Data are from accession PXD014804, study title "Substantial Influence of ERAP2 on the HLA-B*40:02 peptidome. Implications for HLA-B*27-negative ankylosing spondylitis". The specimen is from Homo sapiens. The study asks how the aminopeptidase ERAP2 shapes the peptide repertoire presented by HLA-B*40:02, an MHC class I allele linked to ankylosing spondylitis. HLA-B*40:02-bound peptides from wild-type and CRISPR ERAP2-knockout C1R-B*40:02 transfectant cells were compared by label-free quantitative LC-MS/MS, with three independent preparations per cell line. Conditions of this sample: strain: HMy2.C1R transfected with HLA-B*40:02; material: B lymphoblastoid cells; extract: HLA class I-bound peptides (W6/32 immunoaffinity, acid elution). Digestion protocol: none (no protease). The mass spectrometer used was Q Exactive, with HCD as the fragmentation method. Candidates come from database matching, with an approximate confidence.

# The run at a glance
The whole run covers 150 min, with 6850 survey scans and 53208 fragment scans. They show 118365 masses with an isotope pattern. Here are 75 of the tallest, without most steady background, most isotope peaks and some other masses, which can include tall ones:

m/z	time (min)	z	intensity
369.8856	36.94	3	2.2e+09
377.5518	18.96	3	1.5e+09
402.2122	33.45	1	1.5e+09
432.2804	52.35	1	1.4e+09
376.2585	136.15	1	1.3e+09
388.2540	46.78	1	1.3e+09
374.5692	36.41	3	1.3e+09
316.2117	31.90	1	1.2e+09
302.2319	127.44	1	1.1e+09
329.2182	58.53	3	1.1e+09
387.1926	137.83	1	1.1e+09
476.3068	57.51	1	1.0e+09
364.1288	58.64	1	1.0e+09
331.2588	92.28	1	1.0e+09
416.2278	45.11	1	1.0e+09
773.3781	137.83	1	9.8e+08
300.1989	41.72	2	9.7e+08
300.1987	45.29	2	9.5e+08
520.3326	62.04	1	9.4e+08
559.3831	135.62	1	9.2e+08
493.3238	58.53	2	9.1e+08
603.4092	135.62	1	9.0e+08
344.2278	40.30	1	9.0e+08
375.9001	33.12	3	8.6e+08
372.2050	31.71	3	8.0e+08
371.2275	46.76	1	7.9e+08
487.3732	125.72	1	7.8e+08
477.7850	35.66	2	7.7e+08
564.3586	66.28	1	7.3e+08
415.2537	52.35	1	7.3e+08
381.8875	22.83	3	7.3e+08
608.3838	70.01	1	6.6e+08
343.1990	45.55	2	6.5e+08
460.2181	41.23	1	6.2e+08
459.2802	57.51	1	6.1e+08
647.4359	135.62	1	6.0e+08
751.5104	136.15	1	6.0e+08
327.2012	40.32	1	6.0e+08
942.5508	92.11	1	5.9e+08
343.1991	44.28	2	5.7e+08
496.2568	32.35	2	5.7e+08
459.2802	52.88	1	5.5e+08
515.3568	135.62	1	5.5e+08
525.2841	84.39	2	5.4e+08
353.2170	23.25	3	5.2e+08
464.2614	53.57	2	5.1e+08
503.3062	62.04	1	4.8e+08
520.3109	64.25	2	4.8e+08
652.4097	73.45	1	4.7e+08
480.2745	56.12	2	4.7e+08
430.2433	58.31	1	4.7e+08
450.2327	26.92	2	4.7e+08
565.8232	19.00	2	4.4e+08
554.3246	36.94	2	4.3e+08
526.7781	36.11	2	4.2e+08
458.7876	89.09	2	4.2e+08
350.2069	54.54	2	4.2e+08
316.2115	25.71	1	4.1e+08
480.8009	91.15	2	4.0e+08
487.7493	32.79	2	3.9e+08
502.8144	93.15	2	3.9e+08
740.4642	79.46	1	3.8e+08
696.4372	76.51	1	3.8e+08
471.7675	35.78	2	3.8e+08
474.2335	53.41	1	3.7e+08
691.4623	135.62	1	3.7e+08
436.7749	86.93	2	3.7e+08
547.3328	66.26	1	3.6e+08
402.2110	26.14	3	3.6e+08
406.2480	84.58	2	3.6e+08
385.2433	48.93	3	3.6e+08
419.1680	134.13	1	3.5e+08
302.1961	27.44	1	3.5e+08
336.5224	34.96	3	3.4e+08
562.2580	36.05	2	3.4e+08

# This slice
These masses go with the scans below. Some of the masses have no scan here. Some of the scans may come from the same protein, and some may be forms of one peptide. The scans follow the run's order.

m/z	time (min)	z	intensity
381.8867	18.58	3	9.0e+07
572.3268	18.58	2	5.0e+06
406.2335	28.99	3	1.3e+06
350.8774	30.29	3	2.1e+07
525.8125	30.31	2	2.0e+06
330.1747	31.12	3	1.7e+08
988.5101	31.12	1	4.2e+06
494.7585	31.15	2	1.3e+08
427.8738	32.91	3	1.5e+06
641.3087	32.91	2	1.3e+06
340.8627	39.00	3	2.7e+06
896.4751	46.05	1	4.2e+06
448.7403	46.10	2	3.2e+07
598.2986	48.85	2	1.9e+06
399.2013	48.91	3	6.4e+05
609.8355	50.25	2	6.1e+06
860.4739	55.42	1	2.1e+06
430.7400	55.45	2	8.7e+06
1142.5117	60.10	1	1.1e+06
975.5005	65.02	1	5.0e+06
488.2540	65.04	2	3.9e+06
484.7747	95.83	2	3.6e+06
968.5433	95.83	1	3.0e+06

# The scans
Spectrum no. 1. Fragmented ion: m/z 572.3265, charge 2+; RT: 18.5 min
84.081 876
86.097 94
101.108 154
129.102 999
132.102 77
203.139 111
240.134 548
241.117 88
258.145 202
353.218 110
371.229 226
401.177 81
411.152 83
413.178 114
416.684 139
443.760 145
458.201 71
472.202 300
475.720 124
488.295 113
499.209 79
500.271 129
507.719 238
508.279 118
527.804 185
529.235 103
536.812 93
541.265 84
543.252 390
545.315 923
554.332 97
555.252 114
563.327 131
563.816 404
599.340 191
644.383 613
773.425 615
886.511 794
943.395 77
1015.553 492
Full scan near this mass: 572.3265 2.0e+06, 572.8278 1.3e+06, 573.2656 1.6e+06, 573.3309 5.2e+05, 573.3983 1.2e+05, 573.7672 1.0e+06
Match: KEIEVGGGRKA (99%)
Source protein: Small ribosomal subunit protein eS7 (RPS7, P62081)
Ion assignments: 84.081: imm(K-NH3); 86.097: imm(L/I); 101.108: a1; 240.134: b2-H2O; 241.117: b2-NH3; 258.145: b2; 353.218: b3-H2O; 371.229: b3; 443.760: y9^2; 488.295: y5; 500.271: b4; 508.279: y10^2; 527.804: b10^2; 545.315: y6; 563.327: p-H2O^2; 563.816: p-NH3^2; 599.340: b5; 644.383: y7; 773.425: y8; 886.511: y9; 1015.553: y10

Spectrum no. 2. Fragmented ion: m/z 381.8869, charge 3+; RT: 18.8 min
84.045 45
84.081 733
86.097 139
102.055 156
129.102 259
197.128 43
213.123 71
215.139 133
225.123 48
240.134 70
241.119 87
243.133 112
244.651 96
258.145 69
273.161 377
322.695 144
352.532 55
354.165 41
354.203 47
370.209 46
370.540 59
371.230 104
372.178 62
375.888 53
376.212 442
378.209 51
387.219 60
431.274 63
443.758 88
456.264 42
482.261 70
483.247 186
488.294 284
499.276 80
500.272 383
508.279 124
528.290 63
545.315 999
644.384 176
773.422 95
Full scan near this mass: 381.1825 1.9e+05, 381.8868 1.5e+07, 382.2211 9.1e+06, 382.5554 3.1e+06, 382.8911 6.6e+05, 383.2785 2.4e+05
The same neutral mass as scan 1, in a different charge state and at about the same time. Recurring here: that scan's b3, b4, y5, y6, y7, y8, y9^2 and y10^2.
Match: KEIEVGGGRKA (99%)
Source protein: Small ribosomal subunit protein eS7 (RPS7, P62081)
Ion assignments: 84.045: imm(E-H2O); 84.081: imm(K-NH3); 86.097: imm(L/I); 102.055: imm(E); 215.139: EI-CO internal; 225.123: EI-H2O internal; 240.134: b2-H2O; 241.119: b2-NH3; 243.133: EI internal; 244.651: y5^2; 258.145: b2; 273.161: y6^2; 322.695: y7^2; 354.165: EIE-H2O internal; 354.203: b3-NH3; 371.230: b3; 372.178: EIE internal; 375.888: p-H2O^3; 376.212: p-NH3^3; 378.209: y8-H2O^2; 387.219: y8^2; 431.274: y4; 443.758: y9^2; 482.261: b4-H2O; 483.247: b4-NH3; 488.294: y5; 499.276: y10-H2O^2; 500.272: b4; 508.279: y10^2; 528.290: y6-NH3; 545.315: y6; 644.384: y7; 773.422: y8

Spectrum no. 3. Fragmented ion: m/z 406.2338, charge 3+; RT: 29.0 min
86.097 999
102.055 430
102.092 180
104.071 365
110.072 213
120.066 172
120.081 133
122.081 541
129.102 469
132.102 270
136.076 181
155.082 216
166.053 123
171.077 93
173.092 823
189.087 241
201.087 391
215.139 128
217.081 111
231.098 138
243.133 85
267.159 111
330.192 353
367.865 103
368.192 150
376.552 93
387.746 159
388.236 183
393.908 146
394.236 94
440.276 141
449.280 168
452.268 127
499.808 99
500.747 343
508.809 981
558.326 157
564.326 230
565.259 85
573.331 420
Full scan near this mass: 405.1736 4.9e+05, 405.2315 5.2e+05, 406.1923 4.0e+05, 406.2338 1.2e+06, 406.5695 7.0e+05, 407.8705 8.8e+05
Match: AELEKRLKET (99%)
Source protein: Poly(A)-specific ribonuclease PARN (PARN, O95453)
Ion assignments: 86.097: imm(L/I); 102.055: y1-H2O; 120.066: y1; 173.092: a2; 201.087: b2; 215.139: EL-CO internal; 231.098: y2-H2O; 243.133: EL internal; 387.746: y6^2; 452.268: y7^2; 499.808: y8-H2O^2; 508.809: y8^2; 564.326: y9-H2O^2; 573.331: y9^2

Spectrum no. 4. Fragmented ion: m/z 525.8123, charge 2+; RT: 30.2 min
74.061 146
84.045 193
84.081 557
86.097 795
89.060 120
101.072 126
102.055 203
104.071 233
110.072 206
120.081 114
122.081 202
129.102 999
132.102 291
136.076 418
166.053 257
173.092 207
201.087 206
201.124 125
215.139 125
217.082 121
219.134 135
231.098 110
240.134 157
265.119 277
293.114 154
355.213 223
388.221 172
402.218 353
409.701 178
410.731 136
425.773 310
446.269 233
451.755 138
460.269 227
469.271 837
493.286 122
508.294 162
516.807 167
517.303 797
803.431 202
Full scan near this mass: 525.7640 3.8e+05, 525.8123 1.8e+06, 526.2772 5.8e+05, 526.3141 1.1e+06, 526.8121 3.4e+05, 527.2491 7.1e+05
Match: AERIRGHVL (85%)
Source protein: Pumilio homolog 1 (PUM1, Q14671)
Ion assignments: 84.045: imm(E-H2O); 86.097: imm(L/I); 102.055: imm(E); 110.072: imm(H); 132.102: y1; 173.092: a2; 201.087: b2; 402.218: b7-NH3^2; 410.731: b7^2; 425.773: y7^2; 451.755: b8-NH3^2; 460.269: b8^2; 516.807: p-H2O^2; 517.303: p-NH3^2; 803.431: b7-NH3

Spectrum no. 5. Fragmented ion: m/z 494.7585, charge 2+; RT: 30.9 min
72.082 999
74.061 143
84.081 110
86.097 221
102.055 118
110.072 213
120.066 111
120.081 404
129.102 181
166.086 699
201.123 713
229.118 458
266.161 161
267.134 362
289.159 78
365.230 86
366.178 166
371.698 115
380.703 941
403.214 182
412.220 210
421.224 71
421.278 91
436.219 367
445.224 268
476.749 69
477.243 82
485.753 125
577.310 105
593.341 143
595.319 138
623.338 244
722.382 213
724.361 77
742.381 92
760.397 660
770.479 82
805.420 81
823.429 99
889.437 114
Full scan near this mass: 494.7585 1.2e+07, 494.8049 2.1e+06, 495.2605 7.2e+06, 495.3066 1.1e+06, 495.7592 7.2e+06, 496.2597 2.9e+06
Match: VEHKVETF (99%)
Source protein: Small ribosomal subunit protein eS7 (RPS7, P62081)
Ion assignments: 72.082: imm(V); 74.061: imm(T); 84.081: imm(K-NH3); 102.055: imm(E); 110.072: imm(H); 120.081: imm(F); 166.086: y1; 201.123: a2; 229.118: b2; 266.161: HK internal; 267.134: y2; 365.230: HKV internal; 366.178: b3; 371.698: y6-H2O^2; 380.703: y6^2; 403.214: b7-H2O^2; 412.220: b7^2; 436.219: y7-H2O^2; 445.224: y7^2; 477.243: b4-NH3; 485.753: p-H2O^2; 593.341: b5; 623.338: y5; 722.382: b6; 742.381: y6-H2O; 760.397: y6; 805.420: b7-H2O; 823.429: b7; 889.437: y7

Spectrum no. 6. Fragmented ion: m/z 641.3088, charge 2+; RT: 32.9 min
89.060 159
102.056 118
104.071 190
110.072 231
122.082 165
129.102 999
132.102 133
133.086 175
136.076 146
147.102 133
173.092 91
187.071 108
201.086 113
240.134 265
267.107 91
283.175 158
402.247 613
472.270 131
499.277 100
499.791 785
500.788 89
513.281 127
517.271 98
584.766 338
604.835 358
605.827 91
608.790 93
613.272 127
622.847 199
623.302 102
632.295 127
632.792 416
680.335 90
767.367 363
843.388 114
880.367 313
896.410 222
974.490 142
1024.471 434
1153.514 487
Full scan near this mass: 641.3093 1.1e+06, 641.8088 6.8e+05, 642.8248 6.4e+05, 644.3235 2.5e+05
Match: KEQESYDNRL (99%)
Source protein: Corepressor interacting with RBPJ 1 (CIR1, Q86X95)
Ion assignments: 102.056: imm(E); 132.102: y1; 136.076: imm(Y); 240.134: b2-H2O; 402.247: y3; 517.271: y4; 632.295: p-H2O^2; 632.792: p-NH3^2; 680.335: y5; 767.367: y6; 880.367: b7; 896.410: y7; 1024.471: y8; 1153.514: y9

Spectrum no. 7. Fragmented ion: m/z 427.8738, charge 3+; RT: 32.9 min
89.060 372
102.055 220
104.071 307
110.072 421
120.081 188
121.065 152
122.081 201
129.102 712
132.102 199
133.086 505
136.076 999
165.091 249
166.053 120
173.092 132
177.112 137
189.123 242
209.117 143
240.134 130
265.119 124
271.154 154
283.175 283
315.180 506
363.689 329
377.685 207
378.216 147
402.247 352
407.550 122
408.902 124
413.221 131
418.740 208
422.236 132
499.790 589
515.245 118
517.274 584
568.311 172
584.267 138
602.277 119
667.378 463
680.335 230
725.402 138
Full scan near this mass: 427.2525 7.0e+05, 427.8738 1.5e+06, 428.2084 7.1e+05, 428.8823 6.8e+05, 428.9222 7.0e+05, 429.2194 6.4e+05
Same neutral mass as scan 6, at another charge and at about the same time. Shared peaks include that scan's y1, y3, y4 and y5.
Match: KEQESYDNRL (99%)
Source protein: Corepressor interacting with RBPJ 1 (CIR1, Q86X95)
Ion assignments: 102.055: imm(E); 121.065: b2-NH3^2; 132.102: y1; 136.076: imm(Y); 240.134: b2-H2O; 402.247: y3; 515.245: b4; 517.274: y4; 584.267: b5-H2O; 602.277: b5; 680.335: y5

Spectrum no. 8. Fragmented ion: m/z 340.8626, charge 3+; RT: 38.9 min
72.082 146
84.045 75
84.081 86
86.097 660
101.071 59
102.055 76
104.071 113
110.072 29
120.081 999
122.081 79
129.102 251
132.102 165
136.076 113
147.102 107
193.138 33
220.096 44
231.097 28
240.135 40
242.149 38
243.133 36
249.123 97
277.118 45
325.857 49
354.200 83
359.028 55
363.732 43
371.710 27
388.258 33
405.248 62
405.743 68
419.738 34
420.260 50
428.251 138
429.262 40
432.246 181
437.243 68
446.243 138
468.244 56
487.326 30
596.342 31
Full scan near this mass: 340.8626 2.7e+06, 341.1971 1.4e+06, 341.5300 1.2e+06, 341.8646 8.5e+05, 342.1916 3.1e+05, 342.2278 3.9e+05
Match: FEEKVKQL (98%)
Source protein: Ubiquitin-associated protein 2-like (UBAP2L, Q14157)
Ion assignments: 72.082: imm(V); 84.045: imm(E-H2O); 84.081: imm(K-NH3); 86.097: imm(L/I); 101.071: imm(Q); 102.055: imm(E); 120.081: imm(F); 132.102: y1; 242.149: y2-H2O; 243.133: y2-NH3; 249.123: a2; 277.118: b2; 363.732: y6-H2O^2; 388.258: y3; 428.251: y7-H2O^2; 487.326: y4

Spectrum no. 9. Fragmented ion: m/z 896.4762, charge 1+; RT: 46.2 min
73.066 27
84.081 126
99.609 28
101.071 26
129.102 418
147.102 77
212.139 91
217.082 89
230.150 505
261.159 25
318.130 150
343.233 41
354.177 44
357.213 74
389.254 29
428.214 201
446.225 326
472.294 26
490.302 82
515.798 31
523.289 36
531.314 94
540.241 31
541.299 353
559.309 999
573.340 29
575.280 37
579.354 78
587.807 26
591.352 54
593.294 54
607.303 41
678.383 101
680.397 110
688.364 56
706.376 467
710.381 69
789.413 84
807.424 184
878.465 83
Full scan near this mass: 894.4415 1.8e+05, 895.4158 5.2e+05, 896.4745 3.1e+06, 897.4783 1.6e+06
Match: SETKIFTA (99%)
Source protein: Ubiquitin-associated protein 2-like (UBAP2L, Q14157)
Ion assignments: 84.081: imm(K-NH3); 212.139: TK-H2O internal; 217.082: b2; 230.150: TK internal; 261.159: IF internal; 318.130: b3; 343.233: TKI internal; 389.254: KIF internal; 428.214: b4-H2O; 446.225: b4; 490.302: TKIF internal; 531.314: a5; 541.299: b5-H2O; 559.309: b5; 579.354: y5; 678.383: a6; 680.397: y6; 688.364: b6-H2O; 706.376: b6; 789.413: b7-H2O; 807.424: b7; 878.465: p-H2O

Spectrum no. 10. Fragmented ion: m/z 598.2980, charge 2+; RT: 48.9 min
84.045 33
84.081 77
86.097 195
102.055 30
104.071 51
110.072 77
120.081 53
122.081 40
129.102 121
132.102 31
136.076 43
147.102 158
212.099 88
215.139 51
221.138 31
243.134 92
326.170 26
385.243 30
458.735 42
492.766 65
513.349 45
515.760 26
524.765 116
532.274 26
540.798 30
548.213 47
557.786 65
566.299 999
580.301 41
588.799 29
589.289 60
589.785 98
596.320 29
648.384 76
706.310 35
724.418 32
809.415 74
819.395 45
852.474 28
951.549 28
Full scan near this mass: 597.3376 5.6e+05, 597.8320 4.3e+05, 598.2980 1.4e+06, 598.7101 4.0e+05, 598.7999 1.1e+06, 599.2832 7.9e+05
Match: REM[Oxidation]DVIRNF (90%)
Source protein: Cell division control protein 6 homolog (CDC6, Q99741)
Ion assignments: 84.045: imm(E-H2O); 86.097: imm(L/I); 102.055: imm(E); 120.081: imm(F); 458.735: b7^2; 515.760: b8^2; 548.213: b4; 566.299: p-CH4SO^2; 589.289: p-H2O^2; 589.785: p-NH3^2; 648.384: y5; 852.474: b7-CH4SO

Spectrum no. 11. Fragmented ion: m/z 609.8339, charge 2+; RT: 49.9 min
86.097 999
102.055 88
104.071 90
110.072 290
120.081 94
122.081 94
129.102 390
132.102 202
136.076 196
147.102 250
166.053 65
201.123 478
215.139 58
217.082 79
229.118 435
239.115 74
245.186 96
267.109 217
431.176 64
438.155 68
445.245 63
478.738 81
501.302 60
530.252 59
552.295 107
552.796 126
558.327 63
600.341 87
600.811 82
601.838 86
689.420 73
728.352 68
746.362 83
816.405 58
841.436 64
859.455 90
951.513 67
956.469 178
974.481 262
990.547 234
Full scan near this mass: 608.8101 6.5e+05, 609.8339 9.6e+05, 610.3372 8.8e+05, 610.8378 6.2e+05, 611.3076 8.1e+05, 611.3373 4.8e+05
Match: VESDVKSQTIL (99%)
Source protein: Cell division control protein 6 homolog (CDC6, Q99741)
Ion assignments: 86.097: imm(L/I); 102.055: imm(E); 132.102: y1; 201.123: a2; 215.139: TI internal; 217.082: ES internal; 229.118: b2; 245.186: y2; 431.176: b4; 445.245: KSQT internal; 478.738: b9-H2O^2; 689.420: y6; 728.352: b7-NH3; 956.469: b9-H2O; 974.481: b9; 990.547: y9

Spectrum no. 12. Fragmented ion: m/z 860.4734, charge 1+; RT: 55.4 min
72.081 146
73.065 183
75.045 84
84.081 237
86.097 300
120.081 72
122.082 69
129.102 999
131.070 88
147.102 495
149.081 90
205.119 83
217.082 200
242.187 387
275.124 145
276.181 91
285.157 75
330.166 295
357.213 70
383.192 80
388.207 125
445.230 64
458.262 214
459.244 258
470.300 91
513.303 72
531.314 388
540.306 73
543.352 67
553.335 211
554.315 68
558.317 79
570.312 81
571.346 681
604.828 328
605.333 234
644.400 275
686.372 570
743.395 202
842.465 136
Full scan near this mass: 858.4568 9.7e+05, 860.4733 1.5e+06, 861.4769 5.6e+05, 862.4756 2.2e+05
Match: SEIKLDGV (99%)
Source protein: Translin-associated protein X (TSNAX, Q99598)
Ion assignments: 72.081: imm(V); 84.081: imm(K-NH3); 86.097: imm(L/I); 217.082: b2; 242.187: IK internal; 330.166: b3; 357.213: KLD internal; 458.262: b4; 470.300: IKLD internal; 513.303: y5-H2O; 531.314: y5; 543.352: a5; 553.335: b5-H2O; 554.315: b5-NH3; 571.346: b5; 644.400: y6; 686.372: b6; 743.395: b7; 842.465: p-H2O

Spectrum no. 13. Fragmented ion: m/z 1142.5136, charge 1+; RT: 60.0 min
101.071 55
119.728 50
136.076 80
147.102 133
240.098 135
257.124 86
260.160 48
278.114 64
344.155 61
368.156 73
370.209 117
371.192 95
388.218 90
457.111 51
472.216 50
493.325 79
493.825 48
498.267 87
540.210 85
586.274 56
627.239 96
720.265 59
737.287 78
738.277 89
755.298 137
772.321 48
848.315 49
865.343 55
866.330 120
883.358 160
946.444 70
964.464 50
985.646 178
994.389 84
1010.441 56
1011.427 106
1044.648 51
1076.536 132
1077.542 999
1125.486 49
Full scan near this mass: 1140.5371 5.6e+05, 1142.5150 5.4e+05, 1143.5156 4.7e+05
Match: FDYNSQQQL (99%)
Source protein: Pumilio homolog 1 (PUM1, Q14671) (or a close relative)
Ion assignments: 101.071: imm(Q); 136.076: imm(Y); 260.160: y2; 344.155: SQQ internal; 370.209: y3-H2O; 388.218: y3; 472.216: SQQQ internal; 498.267: y4-H2O; 540.210: b4; 627.239: b5; 737.287: b6-H2O; 738.277: b6-NH3; 755.298: b6; 865.343: b7-H2O; 866.330: b7-NH3; 883.358: b7; 994.389: b8-NH3; 1125.486: p-NH3

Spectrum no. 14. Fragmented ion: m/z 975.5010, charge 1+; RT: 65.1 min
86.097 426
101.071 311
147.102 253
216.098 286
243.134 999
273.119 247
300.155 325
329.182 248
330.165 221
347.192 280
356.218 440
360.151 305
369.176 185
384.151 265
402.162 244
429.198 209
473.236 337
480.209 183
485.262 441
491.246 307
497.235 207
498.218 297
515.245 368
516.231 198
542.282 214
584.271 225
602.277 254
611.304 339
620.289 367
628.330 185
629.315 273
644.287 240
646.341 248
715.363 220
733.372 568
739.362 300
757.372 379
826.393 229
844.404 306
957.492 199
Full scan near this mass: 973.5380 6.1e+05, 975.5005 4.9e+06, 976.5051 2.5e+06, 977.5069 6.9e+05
Match: IELEGSQSL (99%)
Source protein: Active breakpoint cluster region-related protein (ABR, Q12979)
Ion assignments: 86.097: imm(L/I); 101.071: imm(Q); 216.098: SQ internal; 243.134: b2; 273.119: GSQ internal; 300.155: LEG internal; 329.182: y3-H2O; 347.192: y3; 356.218: b3; 360.151: GSQS internal; 402.162: EGSQ internal; 429.198: ELEG internal; 473.236: y5-H2O; 485.262: b4; 491.246: y5; 542.282: b5; 602.277: y6-H2O; 611.304: b6-H2O; 620.289: y6; 629.315: b6; 715.363: y7-H2O; 733.372: y7; 739.362: b7-H2O; 757.372: b7; 826.393: b8-H2O; 844.404: b8; 957.492: p-H2O

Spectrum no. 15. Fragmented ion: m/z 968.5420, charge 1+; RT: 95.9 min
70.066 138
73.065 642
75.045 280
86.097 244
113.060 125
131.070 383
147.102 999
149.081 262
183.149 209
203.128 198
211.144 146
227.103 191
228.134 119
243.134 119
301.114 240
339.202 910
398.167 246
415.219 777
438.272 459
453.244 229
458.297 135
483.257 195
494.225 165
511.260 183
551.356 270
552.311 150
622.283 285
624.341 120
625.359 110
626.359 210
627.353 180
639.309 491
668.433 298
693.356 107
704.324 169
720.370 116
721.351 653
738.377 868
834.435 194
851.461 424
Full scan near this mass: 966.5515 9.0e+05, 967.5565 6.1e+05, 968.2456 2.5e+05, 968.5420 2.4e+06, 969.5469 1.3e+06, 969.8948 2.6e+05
Match: GENPLQVLV (99%)
Source protein: Small ribosomal subunit protein uS7 (RPS5, P46782)
Ion assignments: 70.066: imm(P); 86.097: imm(L/I); 301.114: b3; 339.202: PLQ internal; 398.167: b4; 438.272: PLQV internal; 453.244: NPLQ internal; 458.297: y4; 494.225: b5-NH3; 551.356: PLQVL internal; 622.283: b6-NH3; 639.309: b6; 668.433: y6; 720.370: b7-H2O; 721.351: b7-NH3; 738.377: b7; 834.435: b8-NH3; 851.461: b8

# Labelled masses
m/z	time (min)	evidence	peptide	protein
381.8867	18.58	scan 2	KEIEVGGGRKA	RPS7
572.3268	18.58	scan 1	KEIEVGGGRKA	RPS7
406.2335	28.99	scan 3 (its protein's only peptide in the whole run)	AELEKRLKET	PARN (rests on one peptide)
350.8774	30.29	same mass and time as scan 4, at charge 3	AERIRGHVL	PUM1
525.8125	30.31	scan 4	AERIRGHVL	PUM1
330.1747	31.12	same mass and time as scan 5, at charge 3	VEHKVETF	RPS7
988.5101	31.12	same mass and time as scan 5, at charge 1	VEHKVETF	RPS7
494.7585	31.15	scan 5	VEHKVETF	RPS7
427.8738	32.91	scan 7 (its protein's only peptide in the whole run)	KEQESYDNRL	CIR1 (rests on one peptide)
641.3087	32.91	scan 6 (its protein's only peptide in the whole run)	KEQESYDNRL	CIR1 (rests on one peptide)
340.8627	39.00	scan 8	FEEKVKQL	UBAP2L
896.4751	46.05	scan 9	SETKIFTA	UBAP2L
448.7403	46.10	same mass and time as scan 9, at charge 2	SETKIFTA	UBAP2L
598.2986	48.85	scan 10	REM[Oxidation]DVIRNF	CDC6
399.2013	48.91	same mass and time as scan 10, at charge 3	REM[Oxidation]DVIRNF	CDC6
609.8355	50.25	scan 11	VESDVKSQTIL	CDC6
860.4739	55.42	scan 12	SEIKLDGV	TSNAX
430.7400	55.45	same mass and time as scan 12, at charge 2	SEIKLDGV	TSNAX
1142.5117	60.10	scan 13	FDYNSQQQL	PUM1 (or a close relative)
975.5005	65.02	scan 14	IELEGSQSL	ABR
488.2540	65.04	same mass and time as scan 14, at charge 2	IELEGSQSL	ABR
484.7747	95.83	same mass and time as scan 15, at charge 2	GENPLQVLV	RPS5
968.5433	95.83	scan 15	GENPLQVLV	RPS5

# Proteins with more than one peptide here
- Scans 1, 2 and 5: 2 peptides of Small ribosomal subunit protein eS7 (RPS7, P62081). These scans cover residues 49-59 and 166-173 of its 194 residues.
- Scans 4 and 13: 2 peptides of Pumilio homolog 1 (PUM1, Q14671). These scans cover residues 379-387 and 918-926 of its 1186 residues. 1 of the peptides could also come from a close relative.
- Scans 8 and 9: 2 peptides of Ubiquitin-associated protein 2-like (UBAP2L, Q14157). These scans cover residues 50-57 and 254-261 of its 1087 residues.
- Scans 10 and 11: 2 peptides of Cell division control protein 6 homolog (CDC6, Q99741). These scans cover residues 177-185 and 401-411 of its 560 residues.